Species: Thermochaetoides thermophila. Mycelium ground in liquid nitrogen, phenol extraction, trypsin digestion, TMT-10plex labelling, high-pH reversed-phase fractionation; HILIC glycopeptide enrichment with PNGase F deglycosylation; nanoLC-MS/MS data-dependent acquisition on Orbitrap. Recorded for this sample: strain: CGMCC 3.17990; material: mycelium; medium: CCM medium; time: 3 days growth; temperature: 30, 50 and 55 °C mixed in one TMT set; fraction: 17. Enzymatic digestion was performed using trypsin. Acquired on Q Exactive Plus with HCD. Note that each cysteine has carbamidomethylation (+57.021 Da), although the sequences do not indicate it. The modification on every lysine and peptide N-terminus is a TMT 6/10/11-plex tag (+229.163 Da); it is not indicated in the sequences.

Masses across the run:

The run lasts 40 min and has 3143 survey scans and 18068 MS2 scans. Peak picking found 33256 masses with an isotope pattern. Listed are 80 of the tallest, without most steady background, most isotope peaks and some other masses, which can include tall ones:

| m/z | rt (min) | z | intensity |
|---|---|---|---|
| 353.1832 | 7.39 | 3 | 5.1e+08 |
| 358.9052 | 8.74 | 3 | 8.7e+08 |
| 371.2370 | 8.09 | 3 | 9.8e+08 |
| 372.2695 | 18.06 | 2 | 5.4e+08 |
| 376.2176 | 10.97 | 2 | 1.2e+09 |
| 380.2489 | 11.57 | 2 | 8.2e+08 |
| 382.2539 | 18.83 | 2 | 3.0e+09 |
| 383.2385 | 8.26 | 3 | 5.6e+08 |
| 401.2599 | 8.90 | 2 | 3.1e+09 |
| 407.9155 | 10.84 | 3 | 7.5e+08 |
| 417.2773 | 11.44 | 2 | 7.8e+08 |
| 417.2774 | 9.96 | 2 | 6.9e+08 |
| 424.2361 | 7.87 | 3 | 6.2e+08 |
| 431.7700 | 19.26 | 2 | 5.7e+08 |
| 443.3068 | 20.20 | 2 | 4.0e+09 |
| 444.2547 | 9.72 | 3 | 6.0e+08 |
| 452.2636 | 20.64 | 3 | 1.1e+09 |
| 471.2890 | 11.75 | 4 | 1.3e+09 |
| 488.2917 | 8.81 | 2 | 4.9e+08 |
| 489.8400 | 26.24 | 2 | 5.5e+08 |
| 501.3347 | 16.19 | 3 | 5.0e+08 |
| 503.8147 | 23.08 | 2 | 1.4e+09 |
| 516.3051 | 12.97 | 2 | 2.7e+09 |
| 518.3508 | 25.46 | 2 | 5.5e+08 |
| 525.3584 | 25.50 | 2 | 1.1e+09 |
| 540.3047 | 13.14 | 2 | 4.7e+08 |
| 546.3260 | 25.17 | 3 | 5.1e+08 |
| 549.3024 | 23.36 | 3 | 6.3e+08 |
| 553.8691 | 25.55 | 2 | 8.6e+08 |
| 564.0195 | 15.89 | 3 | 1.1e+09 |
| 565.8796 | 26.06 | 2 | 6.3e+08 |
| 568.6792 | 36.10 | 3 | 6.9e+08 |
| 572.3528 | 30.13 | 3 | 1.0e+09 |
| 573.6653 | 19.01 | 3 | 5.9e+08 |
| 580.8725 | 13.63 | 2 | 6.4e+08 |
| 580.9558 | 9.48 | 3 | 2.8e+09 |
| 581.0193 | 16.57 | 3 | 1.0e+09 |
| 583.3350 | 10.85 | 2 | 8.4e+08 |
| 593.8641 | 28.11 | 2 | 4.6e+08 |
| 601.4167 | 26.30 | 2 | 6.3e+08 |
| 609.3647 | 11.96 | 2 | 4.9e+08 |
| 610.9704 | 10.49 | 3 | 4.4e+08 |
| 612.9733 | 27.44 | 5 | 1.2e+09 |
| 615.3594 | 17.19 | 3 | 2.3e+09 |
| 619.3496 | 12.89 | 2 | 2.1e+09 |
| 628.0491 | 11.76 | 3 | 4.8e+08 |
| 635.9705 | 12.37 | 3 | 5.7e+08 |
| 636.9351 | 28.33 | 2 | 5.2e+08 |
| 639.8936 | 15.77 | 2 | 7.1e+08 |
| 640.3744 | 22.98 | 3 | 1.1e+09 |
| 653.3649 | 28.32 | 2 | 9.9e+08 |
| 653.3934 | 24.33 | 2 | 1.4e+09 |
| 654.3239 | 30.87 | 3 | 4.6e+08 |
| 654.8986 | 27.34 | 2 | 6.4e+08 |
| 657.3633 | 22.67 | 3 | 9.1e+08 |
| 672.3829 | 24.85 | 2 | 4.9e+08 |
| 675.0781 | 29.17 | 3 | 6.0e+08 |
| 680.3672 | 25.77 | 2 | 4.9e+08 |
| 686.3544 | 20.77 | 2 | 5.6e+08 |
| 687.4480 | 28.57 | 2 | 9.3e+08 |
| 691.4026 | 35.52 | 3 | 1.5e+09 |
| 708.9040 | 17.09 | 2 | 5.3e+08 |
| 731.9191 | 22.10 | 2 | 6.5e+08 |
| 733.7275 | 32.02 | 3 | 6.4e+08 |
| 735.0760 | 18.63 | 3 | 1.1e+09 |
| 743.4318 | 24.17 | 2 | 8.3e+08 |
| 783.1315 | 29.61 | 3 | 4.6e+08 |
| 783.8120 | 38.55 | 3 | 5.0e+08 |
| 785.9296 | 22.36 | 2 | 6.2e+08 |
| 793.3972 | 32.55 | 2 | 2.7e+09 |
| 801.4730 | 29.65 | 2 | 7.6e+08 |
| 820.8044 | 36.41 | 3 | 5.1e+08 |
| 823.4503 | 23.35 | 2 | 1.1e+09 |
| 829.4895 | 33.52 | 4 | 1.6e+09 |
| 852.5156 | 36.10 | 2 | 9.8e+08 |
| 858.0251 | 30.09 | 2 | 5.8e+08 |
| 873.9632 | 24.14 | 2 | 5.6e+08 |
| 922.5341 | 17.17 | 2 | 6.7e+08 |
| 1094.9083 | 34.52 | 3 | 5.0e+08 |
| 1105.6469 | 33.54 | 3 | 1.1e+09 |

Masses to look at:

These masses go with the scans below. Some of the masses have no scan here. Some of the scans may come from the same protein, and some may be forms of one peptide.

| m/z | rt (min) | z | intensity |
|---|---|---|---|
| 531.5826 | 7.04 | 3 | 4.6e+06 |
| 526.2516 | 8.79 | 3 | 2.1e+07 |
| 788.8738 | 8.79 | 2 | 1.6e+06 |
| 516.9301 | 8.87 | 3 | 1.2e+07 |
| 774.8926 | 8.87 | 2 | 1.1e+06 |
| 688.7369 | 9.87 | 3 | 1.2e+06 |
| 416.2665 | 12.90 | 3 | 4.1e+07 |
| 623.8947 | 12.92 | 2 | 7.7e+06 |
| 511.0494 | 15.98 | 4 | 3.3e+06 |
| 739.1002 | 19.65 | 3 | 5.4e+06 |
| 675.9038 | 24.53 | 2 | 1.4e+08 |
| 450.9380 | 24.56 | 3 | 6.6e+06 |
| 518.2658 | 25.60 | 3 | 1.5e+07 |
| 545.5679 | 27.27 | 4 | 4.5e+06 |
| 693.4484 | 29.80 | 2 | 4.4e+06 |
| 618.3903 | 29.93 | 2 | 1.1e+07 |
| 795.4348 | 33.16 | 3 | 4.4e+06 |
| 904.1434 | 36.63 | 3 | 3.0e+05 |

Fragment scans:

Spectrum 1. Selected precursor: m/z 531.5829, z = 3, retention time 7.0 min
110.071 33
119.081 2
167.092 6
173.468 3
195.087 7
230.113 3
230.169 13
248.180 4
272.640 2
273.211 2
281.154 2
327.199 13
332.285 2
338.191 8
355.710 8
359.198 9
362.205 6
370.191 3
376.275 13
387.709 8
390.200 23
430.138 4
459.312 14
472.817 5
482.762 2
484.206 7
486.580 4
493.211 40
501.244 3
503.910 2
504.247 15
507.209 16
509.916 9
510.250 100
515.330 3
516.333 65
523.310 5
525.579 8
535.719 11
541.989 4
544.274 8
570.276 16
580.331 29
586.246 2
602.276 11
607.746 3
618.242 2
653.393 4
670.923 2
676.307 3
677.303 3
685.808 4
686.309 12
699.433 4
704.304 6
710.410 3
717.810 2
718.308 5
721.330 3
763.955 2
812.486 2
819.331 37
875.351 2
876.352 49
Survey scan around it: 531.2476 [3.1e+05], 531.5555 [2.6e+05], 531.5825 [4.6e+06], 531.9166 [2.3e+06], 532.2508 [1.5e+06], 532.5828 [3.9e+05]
Ranking: {"CPGCDGHGM(+15.99)K": "99%"}
Source protein: Mitochondrial protein import protein mas5-like protein (CTHT_0067190, G0SGQ5, Chaetomium thermophilum)
Fragment ions: y1 at 376.28, y2 at 523.31, y3 at 580.33, y4++ at 359.20, y5++ at 387.71, y9++ at 602.28, b1 at 390.20, b3 at 544.27, b4 at 704.30, b5 at 819.33, b6 at 876.35, b7++ at 507.21, b8++ at 535.72, y2-CH4SO at 459.31, y3-CH4SO at 516.33, y4-CH4SO at 653.39, y4-CH4SO++ at 327.20, y5-CH4SO at 710.41, y5-CH4SO++ at 355.71, y9-CH4SO++ at 570.28, a1 at 362.21, a4 at 676.31, p-CH4SO+++ at 510.25, p-H2O+++ at 525.58, internal PGCD at 430.14, imm H at 110.07, whole tag at 230.17

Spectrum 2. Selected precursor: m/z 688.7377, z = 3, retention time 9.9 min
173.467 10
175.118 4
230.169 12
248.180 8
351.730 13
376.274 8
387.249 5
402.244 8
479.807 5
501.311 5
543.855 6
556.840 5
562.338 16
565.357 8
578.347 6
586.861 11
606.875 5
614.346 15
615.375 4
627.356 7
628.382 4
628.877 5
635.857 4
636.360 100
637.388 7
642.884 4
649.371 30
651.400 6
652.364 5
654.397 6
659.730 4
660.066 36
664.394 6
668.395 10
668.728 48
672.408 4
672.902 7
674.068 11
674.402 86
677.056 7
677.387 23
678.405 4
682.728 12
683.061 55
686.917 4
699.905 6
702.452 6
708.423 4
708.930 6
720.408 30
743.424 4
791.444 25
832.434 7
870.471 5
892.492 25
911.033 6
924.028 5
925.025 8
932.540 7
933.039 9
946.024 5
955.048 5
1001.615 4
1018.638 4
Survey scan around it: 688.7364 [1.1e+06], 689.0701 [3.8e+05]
Ranking: unknown

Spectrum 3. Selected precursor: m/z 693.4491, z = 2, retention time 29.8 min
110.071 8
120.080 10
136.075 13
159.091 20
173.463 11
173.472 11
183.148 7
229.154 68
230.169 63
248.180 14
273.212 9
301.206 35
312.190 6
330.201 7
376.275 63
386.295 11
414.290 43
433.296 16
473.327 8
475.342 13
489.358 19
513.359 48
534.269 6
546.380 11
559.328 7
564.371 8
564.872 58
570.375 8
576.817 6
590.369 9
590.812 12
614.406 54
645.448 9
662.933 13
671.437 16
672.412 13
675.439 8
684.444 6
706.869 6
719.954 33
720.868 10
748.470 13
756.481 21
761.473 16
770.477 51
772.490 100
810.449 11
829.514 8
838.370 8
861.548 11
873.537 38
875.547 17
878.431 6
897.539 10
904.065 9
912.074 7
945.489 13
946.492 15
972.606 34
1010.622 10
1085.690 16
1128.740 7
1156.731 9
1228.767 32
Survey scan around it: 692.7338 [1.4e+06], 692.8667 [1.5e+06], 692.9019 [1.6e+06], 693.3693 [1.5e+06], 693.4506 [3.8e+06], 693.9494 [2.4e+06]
Ranking: {"AIVTPWLK": "99%"}
Source protein: Eukaryotic translation initiation factor 3 subunit A (TIF32, G0SHB1, Chaetomium thermophilum)
Fragment ions: y1 at 376.28, y2 at 489.36, y3 at 675.44, y4 at 772.49, y5 at 873.54, y6 at 972.61, y7 at 1085.69, b1 at 301.21, b2 at 414.29, b3 at 513.36, b4 at 614.41, b6 at 897.54, b7 at 1010.62, a1 at 273.21, a2 at 386.30, p-H2O++ at 684.44, imm W at 159.09, whole tag at 230.17

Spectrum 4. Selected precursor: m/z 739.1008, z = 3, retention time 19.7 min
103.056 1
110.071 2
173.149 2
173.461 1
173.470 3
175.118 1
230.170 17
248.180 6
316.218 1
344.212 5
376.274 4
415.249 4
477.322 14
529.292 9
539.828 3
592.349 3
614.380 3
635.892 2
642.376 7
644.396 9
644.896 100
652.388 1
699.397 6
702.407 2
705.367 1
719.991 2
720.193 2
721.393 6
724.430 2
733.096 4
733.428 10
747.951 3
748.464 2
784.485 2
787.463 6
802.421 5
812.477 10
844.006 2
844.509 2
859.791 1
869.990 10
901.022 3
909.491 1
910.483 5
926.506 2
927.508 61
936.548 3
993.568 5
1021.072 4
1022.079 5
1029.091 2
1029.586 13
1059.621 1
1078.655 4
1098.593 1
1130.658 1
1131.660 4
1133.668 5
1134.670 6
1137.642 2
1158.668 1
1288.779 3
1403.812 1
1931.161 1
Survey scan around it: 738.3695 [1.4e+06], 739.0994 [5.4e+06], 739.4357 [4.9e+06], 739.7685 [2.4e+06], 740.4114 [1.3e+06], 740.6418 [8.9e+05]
Ranking: {"NANIGIDPIKEDTK": "99%"}
Source protein: Uncharacterized protein (CTHT_0005230, G0RY33, Chaetomium thermophilum)
Fragment ions: y1 at 376.27, y2 at 477.32, y3 at 592.35, y4 at 721.39, y5 at 1078.66, y5++ at 539.83, y7 at 1288.78, y7++ at 644.90, y8 at 1403.81, y8++ at 702.41, y10++ at 787.46, y11++ at 844.01, y12++ at 901.02, y13++ at 936.55, b1 at 344.21, b2 at 415.25, b3 at 529.29, b4 at 642.38, b5 at 699.40, b6 at 812.48, b7 at 927.51, b9 at 1137.64, b10++ at 747.95, b12++ at 869.99, y7-H2O++ at 635.89, b7-H2O at 909.49, b7-NH3 at 910.48, a1 at 316.22, a4 at 614.38, a6 at 784.49, p-H2O+++ at 733.10, p-NH3+++ at 733.43, whole tag at 230.17, y11++ 13C at 844.51

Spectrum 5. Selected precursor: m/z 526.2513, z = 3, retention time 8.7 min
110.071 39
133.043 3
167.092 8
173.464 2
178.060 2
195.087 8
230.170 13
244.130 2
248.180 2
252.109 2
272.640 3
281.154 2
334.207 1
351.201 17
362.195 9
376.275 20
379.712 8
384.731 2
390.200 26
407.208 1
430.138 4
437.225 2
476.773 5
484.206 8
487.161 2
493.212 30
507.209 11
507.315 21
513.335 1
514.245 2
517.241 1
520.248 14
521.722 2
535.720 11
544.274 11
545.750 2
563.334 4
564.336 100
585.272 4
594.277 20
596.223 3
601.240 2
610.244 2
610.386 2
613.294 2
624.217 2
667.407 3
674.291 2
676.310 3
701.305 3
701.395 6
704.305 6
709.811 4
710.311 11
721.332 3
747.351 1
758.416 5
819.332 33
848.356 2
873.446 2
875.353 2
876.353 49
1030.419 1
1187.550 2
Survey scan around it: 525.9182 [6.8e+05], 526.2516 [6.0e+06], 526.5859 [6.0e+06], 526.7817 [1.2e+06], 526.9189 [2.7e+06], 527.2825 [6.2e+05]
Compared with scan 1, this peptide measures about 15.99 Da lighter. Shared peaks include that scan's b1, b3, b4, b5, b6, b7++, b8++ and y1. Moved by the same mass, divided by the ion's charge: that scan's y2 to 507.32, y3 to 564.34, y4++ to 351.20, y5++ to 379.71, y9++ to 594.28.
Ranking: {"CPGCDGHGMK": "99%"}
Source protein: Mitochondrial protein import protein mas5-like protein (CTHT_0067190, G0SGQ5, Chaetomium thermophilum)
Fragment ions: y1 at 376.28, y2 at 507.32, y3 at 564.34, y4 at 701.40, y4++ at 351.20, y5 at 758.42, y5++ at 379.71, y6 at 873.45, y6++ at 437.23, y7++ at 517.24, y8++ at 545.75, y9 at 1187.55, y9++ at 594.28, b1 at 390.20, b3 at 544.27, b4 at 704.31, b5 at 819.33, b6 at 876.35, b7++ at 507.21, b8++ at 535.72, b9++ at 601.24, y9-H2O++ at 585.27, a4 at 676.31, a6 at 848.36, p-H2O+++ at 520.25, internal GH-CO at 167.09, internal GH at 195.09, internal GHG at 252.11, internal PGCD at 430.14, internal PGCDG at 487.16, internal PGCDGH at 624.22, imm H at 110.07, imm C(cam) at 133.04, whole tag at 230.17

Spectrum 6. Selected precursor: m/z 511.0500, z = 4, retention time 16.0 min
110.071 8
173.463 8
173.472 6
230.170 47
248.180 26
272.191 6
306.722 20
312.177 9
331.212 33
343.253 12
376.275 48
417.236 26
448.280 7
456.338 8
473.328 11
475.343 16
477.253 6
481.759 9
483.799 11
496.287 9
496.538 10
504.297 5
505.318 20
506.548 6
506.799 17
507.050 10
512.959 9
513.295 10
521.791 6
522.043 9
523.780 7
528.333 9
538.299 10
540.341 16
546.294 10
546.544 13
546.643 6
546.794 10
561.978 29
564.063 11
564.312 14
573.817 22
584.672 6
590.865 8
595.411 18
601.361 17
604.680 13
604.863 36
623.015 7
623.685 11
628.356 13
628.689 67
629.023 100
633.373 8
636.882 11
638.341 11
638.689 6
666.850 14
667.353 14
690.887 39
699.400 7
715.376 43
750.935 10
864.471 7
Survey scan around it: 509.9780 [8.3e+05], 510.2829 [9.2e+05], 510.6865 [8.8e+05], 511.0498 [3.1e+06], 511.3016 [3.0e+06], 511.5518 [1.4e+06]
Ranking: {"LIRPGEALEGDREK": "99%"}
Source protein: Tyrosine specific protein phosphatases domain-containing protein (CTHT_0011380, G0S0V5, Chaetomium thermophilum)
Fragment ions: y1 at 376.28, y2 at 505.32, y3++ at 331.21, y5++ at 417.24, y6++ at 481.76, y7++ at 538.30, y8++ at 573.82, y9++ at 638.34, y10++ at 666.85, y11++ at 715.38, y11+++ at 477.25, b1 at 343.25, b2 at 456.34, b3++ at 306.72, b6++ at 448.28, b7++ at 483.80, b8++ at 540.34, b9++ at 604.86, b10++ at 633.37, b11++ at 690.89, b12+++ at 512.96, b3-NH3 at 595.41, p-H2O++++ at 506.55, whole tag at 230.17, b12+++ 13C at 513.30, y10++ 13C at 667.35

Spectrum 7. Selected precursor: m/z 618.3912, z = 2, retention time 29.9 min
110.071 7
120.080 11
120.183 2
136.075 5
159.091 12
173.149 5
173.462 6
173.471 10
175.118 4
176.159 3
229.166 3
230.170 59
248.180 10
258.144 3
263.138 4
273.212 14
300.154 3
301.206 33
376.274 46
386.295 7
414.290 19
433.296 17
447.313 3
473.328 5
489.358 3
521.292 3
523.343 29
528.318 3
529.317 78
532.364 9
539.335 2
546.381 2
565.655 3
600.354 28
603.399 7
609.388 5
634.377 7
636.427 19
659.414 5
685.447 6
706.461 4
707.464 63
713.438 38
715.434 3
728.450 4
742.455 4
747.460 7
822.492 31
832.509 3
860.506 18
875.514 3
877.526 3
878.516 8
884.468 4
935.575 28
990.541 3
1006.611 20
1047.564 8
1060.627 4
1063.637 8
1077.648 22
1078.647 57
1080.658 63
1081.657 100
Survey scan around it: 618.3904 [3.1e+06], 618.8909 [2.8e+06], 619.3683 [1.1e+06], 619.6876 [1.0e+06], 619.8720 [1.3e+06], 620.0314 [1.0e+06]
Ranking: {"ALDALFK": "99%"}
Source protein: Glutathione S-transferase kappa (CTHT_0002970, G0RZH4, Chaetomium thermophilum)
Fragment ions: y1 at 376.27, y2 at 523.34, y3 at 636.43, y4 at 707.46, y5 at 822.49, y6 at 935.58, b1 at 301.21, b2 at 414.29, b3 at 529.32, b4 at 600.35, b5 at 713.44, b6 at 860.51, a1 at 273.21, a2 at 386.30, a5 at 685.45, a6 at 832.51, p-H2O++ at 609.39, internal LDA at 300.15, imm F at 120.08, whole tag at 230.17

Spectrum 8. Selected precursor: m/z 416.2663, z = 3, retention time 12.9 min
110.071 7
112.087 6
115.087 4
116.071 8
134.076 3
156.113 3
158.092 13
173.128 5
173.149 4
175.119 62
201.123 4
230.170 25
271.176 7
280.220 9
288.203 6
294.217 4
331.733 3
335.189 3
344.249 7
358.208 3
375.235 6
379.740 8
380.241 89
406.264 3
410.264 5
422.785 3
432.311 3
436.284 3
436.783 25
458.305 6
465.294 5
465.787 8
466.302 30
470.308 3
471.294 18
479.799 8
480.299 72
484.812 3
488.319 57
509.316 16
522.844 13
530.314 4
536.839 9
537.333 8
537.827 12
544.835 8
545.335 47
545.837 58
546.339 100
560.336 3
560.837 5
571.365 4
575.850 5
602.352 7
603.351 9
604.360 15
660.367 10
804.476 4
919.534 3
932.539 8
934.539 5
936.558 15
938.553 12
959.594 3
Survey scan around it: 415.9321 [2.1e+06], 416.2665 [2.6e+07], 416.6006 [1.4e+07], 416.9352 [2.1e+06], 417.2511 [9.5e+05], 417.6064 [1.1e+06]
Ranking: {"KGDLSIR": "99%"}
Source protein: Eukaryotic translation initiation factor 3 subunit A (TIF32, G0SHB1, Chaetomium thermophilum)
Fragment ions: y1 at 175.12, y2 at 288.20, y3 at 375.24, y4 at 488.32, y5 at 603.35, y6 at 660.37, b1++ at 294.22, b3++ at 380.24, b4++ at 436.78, b5 at 959.59, b5++ at 480.30, b6++ at 536.84, y1-NH3 at 158.09, y2-NH3 at 271.18, y3-NH3 at 358.21, y4-H2O at 470.31, y4-NH3 at 471.29, p-H2O+++ at 410.26, internal LS-CO at 173.13, internal LS at 201.12, imm R-NH3 at 112.09, whole tag at 230.17

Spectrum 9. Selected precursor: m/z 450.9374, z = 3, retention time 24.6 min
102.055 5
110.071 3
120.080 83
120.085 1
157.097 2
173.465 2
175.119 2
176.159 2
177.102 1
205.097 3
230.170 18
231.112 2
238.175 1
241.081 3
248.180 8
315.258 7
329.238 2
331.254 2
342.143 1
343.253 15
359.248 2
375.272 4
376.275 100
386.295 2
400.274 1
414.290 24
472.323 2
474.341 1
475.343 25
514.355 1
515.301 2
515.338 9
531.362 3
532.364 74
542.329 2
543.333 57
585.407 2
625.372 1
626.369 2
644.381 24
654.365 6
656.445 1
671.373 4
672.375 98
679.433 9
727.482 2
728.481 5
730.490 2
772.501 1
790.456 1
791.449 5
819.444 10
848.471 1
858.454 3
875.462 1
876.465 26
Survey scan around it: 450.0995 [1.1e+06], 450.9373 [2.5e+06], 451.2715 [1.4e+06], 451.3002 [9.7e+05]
Ranking: {"IAEEFGVK": "99%"}
Source protein: Glutamine synthetase (CTHT_0003770, G0RZQ2, Chaetomium thermophilum)
Fragment ions: y1 at 376.28, y2 at 475.34, y2++ at 238.18, y3 at 532.36, y4 at 679.43, b1 at 343.25, b2 at 414.29, b3 at 543.33, b4 at 672.38, b5 at 819.44, b6 at 876.47, y1-NH3 at 359.25, y3-H2O at 514.36, y5-H2O at 790.46, y5-NH3 at 791.45, b4-H2O at 654.37, b6-H2O at 858.45, a1 at 315.26, a2 at 386.30, a3 at 515.34, a4 at 644.38, a6 at 848.47, internal GV at 157.10, internal FG-CO at 177.10, internal FG at 205.10, imm E at 102.06, imm F at 120.08, whole tag at 230.17

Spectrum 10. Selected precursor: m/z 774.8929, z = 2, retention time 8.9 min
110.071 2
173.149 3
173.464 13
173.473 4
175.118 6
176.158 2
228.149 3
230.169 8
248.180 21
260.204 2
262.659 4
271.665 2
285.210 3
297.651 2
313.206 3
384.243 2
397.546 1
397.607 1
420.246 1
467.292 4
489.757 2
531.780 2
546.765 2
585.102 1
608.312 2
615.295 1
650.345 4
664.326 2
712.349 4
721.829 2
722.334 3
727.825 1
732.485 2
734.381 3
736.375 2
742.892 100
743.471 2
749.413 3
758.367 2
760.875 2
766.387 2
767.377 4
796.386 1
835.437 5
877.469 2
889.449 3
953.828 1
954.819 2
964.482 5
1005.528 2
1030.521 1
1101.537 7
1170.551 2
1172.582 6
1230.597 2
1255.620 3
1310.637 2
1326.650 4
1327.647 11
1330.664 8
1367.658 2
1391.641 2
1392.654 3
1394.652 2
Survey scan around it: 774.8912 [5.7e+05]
Ranking: {"M(+15.99)AHEVQQGFTR": "90%"}
Source protein: FAR1 domain-containing protein (CTHT_0071410, G0SFM8, Chaetomium thermophilum)
Fragment ions: y1 at 175.12, y5 at 608.31, y6 at 736.38, y7 at 835.44, y8 at 964.48, y9 at 1101.54, y10 at 1172.58, b2-CH4SO at 384.24, b4-CH4SO at 650.35, b5-CH4SO at 749.41, b6-CH4SO at 877.47, b7-CH4SO at 1005.53, b9-H2O at 1255.62, a2 at 420.25, p-CH4SO++ at 742.89, p-NH3++ at 766.39, imm H at 110.07, whole tag at 230.17

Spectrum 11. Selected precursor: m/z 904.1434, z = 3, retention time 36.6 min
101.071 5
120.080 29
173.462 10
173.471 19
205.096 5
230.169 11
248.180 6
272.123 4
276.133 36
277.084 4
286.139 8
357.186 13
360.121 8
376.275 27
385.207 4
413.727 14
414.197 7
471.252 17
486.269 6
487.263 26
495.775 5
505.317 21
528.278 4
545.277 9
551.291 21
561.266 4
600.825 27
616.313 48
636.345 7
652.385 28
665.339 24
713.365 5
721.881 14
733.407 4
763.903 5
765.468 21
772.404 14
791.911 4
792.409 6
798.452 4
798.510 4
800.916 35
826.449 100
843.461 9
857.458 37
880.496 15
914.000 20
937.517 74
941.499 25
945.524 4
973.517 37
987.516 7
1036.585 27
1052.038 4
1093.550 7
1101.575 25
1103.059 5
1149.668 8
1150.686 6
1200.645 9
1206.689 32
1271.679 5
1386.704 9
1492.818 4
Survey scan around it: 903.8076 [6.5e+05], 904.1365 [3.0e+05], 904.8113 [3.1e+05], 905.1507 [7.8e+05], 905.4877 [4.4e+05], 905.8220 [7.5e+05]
Ranking: {"RPASNADPYQITGIIM(+15.99)ETIFGAV with an M+1 precursor": "90%"}
Source protein: Glutamine synthetase (CTHT_0003770, G0RZQ2, Chaetomium thermophilum)
Fragment ions: b7 at 941.50, b7++ at 471.25, b10++ at 665.34, b11++ at 721.88, b12++ at 772.40, b13++ at 800.92, b14++ at 857.46, b15++ at 914.00, b16++ at 987.52, b17++ at 1052.04, b11-NH3++ at 713.37, b13-H2O++ at 791.91, b13-NH3++ at 792.41, b18-H2O++ at 1093.55, internal FGA at 276.13, imm Q at 101.07, imm F at 120.08, whole tag at 230.17

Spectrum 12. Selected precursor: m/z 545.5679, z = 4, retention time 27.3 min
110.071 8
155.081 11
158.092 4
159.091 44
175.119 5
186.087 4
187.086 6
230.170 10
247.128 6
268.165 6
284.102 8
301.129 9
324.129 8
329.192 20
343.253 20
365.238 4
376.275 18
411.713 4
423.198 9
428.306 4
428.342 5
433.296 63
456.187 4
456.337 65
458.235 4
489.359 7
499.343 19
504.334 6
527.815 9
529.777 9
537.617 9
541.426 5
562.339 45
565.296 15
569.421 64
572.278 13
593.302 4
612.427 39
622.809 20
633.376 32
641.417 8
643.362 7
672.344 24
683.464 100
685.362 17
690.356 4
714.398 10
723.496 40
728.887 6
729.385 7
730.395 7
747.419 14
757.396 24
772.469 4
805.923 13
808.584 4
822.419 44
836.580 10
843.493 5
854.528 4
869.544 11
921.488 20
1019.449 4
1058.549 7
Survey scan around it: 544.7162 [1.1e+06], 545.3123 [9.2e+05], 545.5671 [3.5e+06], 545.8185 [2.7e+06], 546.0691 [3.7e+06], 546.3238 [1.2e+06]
Ranking: {"LLLPGLVDAHVHLNEPGR": "99%"}
Source protein: Allantoinase-like protein (CTHT_0016720, G0S2C2, Chaetomium thermophilum)
Fragment ions: y1 at 175.12, y3 at 329.19, y4 at 458.24, y5 at 572.28, y6 at 685.36, y7 at 822.42, y7++ at 411.71, y8 at 921.49, y9 at 1058.55, y9++ at 529.78, y10++ at 565.30, y11++ at 622.81, y12++ at 672.34, y13++ at 728.89, y14++ at 757.40, y15++ at 805.92, y15+++ at 537.62, b1 at 343.25, b2 at 456.34, b3 at 569.42, b5 at 723.50, b6 at 836.58, y1-NH3 at 158.09, a2 at 428.34, a3 at 541.43, a6 at 808.58, internal PG at 155.08, internal LPG at 268.17, internal DAH at 324.13, internal VDAH at 423.20, imm H at 110.07, whole tag at 230.17, y13++ 13C at 729.39

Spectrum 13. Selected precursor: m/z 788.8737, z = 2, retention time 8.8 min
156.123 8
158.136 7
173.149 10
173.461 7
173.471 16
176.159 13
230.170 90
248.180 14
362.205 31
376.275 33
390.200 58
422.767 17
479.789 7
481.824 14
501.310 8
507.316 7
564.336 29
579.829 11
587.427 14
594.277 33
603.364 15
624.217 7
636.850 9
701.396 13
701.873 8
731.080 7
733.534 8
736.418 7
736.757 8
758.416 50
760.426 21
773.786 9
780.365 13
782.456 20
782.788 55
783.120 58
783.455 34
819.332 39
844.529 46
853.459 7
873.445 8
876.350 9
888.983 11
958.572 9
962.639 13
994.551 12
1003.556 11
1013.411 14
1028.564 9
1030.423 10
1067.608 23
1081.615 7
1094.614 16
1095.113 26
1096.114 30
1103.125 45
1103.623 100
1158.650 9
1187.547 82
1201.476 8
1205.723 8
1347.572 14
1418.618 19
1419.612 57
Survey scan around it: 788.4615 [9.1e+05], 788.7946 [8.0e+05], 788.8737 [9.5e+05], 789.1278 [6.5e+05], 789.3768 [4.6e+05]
Same neutral mass as scan 5, at another charge and at about the same time. Recurring here: scan 5's y1, y2, y3, y4, y5, y6, y9 and y9++.
Ranking: {"CPGCDGHGMK": "99%"}
Source protein: Mitochondrial protein import protein mas5-like protein (CTHT_0067190, G0SGQ5, Chaetomium thermophilum)
Fragment ions: y1 at 376.28, y2 at 507.32, y3 at 564.34, y4 at 701.40, y5 at 758.42, y6 at 873.45, y9 at 1187.55, y9++ at 594.28, b1 at 390.20, b5 at 819.33, b6 at 876.35, b7 at 1013.41, b9 at 1201.48, a1 at 362.21, p-NH3++ at 780.37, internal PGCDGH at 624.22, whole tag at 230.17
Probably co-isolated: KAADNAENETQKK (3+), giving y2 at 733.53, b4 at 844.53, b5 at 958.57, y4 at 962.64, b7 at 1158.65, y6 at 1205.72

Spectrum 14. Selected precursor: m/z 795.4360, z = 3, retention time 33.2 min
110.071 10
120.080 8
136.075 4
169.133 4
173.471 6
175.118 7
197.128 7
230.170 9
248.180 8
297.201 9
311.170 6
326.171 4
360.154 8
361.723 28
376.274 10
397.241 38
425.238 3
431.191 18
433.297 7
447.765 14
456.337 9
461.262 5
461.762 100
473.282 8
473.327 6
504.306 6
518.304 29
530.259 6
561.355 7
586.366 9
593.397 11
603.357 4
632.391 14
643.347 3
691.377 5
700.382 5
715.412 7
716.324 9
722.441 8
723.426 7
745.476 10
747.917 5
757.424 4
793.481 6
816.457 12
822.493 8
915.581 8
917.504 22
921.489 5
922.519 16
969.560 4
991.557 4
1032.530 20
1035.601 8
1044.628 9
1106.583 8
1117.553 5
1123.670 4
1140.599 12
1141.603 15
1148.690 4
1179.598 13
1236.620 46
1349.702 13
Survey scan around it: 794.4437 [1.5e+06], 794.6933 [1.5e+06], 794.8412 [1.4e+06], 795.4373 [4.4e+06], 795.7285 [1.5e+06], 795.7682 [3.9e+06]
Ranking: {"LLHEAELLGFDTTEIGQLR": "99%"}
Source protein: Histone demethylase (H3-trimethyl-K4 specific)-like protein (CTHT_0027590, G0S765, Chaetomium thermophilum)
Fragment ions: y1 at 175.12, y4 at 473.28, y5 at 586.37, y6 at 715.41, y7 at 816.46, y8 at 917.50, y9 at 1032.53, y10 at 1179.60, y11 at 1236.62, y12 at 1349.70, b2 at 456.34, b3 at 593.40, b3++ at 297.20, b4 at 722.44, b4++ at 361.72, b5 at 793.48, b5++ at 397.24, b6 at 922.52, b6++ at 461.76, b7 at 1035.60, b7++ at 518.30, b8 at 1148.69, b9++ at 603.36, imm H at 110.07, imm F at 120.08, whole tag at 230.17

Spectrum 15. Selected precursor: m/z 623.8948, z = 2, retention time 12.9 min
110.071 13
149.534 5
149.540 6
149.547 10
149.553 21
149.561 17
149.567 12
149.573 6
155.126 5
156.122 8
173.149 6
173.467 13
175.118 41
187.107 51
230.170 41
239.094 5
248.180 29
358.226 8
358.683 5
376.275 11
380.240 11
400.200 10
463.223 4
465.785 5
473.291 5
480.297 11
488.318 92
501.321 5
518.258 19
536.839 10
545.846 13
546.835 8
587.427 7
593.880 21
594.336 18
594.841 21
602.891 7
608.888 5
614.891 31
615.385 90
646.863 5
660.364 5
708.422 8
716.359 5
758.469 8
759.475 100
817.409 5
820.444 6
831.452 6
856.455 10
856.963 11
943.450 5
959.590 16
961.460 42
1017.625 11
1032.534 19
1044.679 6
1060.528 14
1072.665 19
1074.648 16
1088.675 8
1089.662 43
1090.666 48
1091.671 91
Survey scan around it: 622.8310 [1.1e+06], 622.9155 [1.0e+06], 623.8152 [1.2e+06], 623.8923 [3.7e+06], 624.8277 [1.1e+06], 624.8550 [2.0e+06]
The same neutral mass as scan 8, at another charge and at about the same time. The peaks in common include that scan's b5, b5++, b6++, y1, y4 and y6.
Ranking: {"KGDLSIR": "80%"}
Source protein: Eukaryotic translation initiation factor 3 subunit A (TIF32, G0SHB1, Chaetomium thermophilum), if the peptide is right
Fragment ions: y1 at 175.12, y4 at 488.32, y6 at 660.36, b1 at 587.43, b3 at 759.48, b5 at 959.59, b5++ at 480.30, b6 at 1072.67, b6++ at 536.84, a6 at 1044.68, p-H2O++ at 614.89, p-NH3++ at 615.39, whole tag at 230.17

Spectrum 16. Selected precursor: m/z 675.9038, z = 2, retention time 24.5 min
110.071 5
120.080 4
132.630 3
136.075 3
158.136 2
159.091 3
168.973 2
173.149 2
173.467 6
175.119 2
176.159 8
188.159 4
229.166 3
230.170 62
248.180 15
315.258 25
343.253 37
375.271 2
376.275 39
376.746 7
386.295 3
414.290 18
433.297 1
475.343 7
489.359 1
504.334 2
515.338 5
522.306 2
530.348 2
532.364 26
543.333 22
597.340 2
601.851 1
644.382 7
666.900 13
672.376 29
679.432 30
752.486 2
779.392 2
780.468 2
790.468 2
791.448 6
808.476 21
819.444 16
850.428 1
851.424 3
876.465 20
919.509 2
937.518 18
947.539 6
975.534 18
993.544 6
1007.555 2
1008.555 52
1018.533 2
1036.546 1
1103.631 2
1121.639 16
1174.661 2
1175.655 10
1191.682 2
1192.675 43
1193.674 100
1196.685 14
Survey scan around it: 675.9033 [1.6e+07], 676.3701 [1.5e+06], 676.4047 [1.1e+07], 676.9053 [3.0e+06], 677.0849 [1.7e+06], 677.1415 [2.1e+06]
The same neutral mass as scan 9, in a different charge state and at about the same time. Recurring here: scan 9's b3, b4, b5, b6, y1, y2, y3 and y4.
Ranking: {"IAEEFGVK": "99%"}
Source protein: Glutamine synthetase (CTHT_0003770, G0RZQ2, Chaetomium thermophilum)
Fragment ions: y1 at 376.28, y2 at 475.34, y3 at 532.36, y4 at 679.43, y5 at 808.48, y6 at 937.52, y7 at 1008.56, b1 at 343.25, b2 at 414.29, b3 at 543.33, b4 at 672.38, b5 at 819.44, b6 at 876.47, b7 at 975.53, y5-H2O at 790.47, y5-NH3 at 791.45, y6-H2O at 919.51, a1 at 315.26, a2 at 386.30, a3 at 515.34, a4 at 644.38, a7 at 947.54, p-H2O++ at 666.90, imm F at 120.08, whole tag at 230.17

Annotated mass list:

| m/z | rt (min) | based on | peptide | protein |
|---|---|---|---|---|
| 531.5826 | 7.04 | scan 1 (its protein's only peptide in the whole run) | CPGCDGHGM(+15.99)K | Mitochondrial protein import protein mas5-like protein (G0SGQ5) (rests on one peptide) |
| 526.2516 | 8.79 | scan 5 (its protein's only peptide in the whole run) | CPGCDGHGMK | Mitochondrial protein import protein mas5-like protein (G0SGQ5) (rests on one peptide) |
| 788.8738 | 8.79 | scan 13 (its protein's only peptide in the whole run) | CPGCDGHGMK | Mitochondrial protein import protein mas5-like protein (G0SGQ5) (rests on one peptide) |
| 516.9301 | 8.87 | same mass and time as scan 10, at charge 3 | M(+15.99)AHEVQQGFTR | FAR1 domain-containing protein (G0SFM8) |
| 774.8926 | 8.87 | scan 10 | M(+15.99)AHEVQQGFTR | FAR1 domain-containing protein (G0SFM8) |
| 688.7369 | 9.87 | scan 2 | unknown | - |
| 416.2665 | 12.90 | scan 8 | KGDLSIR | TIF32 |
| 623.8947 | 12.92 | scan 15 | KGDLSIR (uncertain) | TIF32, if the peptide is right |
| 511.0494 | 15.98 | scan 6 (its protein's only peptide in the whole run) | LIRPGEALEGDREK | Tyrosine specific protein phosphatases domain-containing protein (G0S0V5) (rests on one peptide) |
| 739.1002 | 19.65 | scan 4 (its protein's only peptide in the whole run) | NANIGIDPIKEDTK | Uncharacterized protein (G0RY33) (rests on one peptide) |
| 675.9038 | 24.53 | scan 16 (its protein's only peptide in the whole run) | IAEEFGVK | Glutamine synthetase (G0RZQ2) (rests on one peptide) |
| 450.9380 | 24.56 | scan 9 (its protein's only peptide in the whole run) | IAEEFGVK | Glutamine synthetase (G0RZQ2) (rests on one peptide) |
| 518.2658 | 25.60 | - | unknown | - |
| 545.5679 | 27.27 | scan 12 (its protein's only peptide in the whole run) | LLLPGLVDAHVHLNEPGR | Allantoinase-like protein (G0S2C2) (rests on one peptide) |
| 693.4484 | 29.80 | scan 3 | AIVTPWLK | TIF32 |
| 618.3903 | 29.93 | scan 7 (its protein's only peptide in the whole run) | ALDALFK | Glutathione S-transferase kappa (G0RZH4) (rests on one peptide) |
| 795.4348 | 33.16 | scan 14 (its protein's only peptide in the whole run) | LLHEAELLGFDTTEIGQLR | Histone demethylase (H3-trimethyl-K4 specific)-like protein (G0S765) (rests on one peptide) |
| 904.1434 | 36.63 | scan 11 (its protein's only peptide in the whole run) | RPASNADPYQITGIIM(+15.99)ETIFGAV with an M+1 precursor | Glutamine synthetase (G0RZQ2) (rests on one peptide) |

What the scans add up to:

- Scans 3 and 8: 2 peptides of Eukaryotic translation initiation factor 3 subunit A (TIF32, G0SHB1, Chaetomium thermophilum). These scans cover residues 151-158 and 498-504 of its 1086 residues. Scan 15 may belong here too.
- Scans 9, 11 and 16: 2 peptides of Glutamine synthetase (CTHT_0003770, G0RZQ2, Chaetomium thermophilum). These scans cover residues 228-235 and 338-360 of its 360 residues.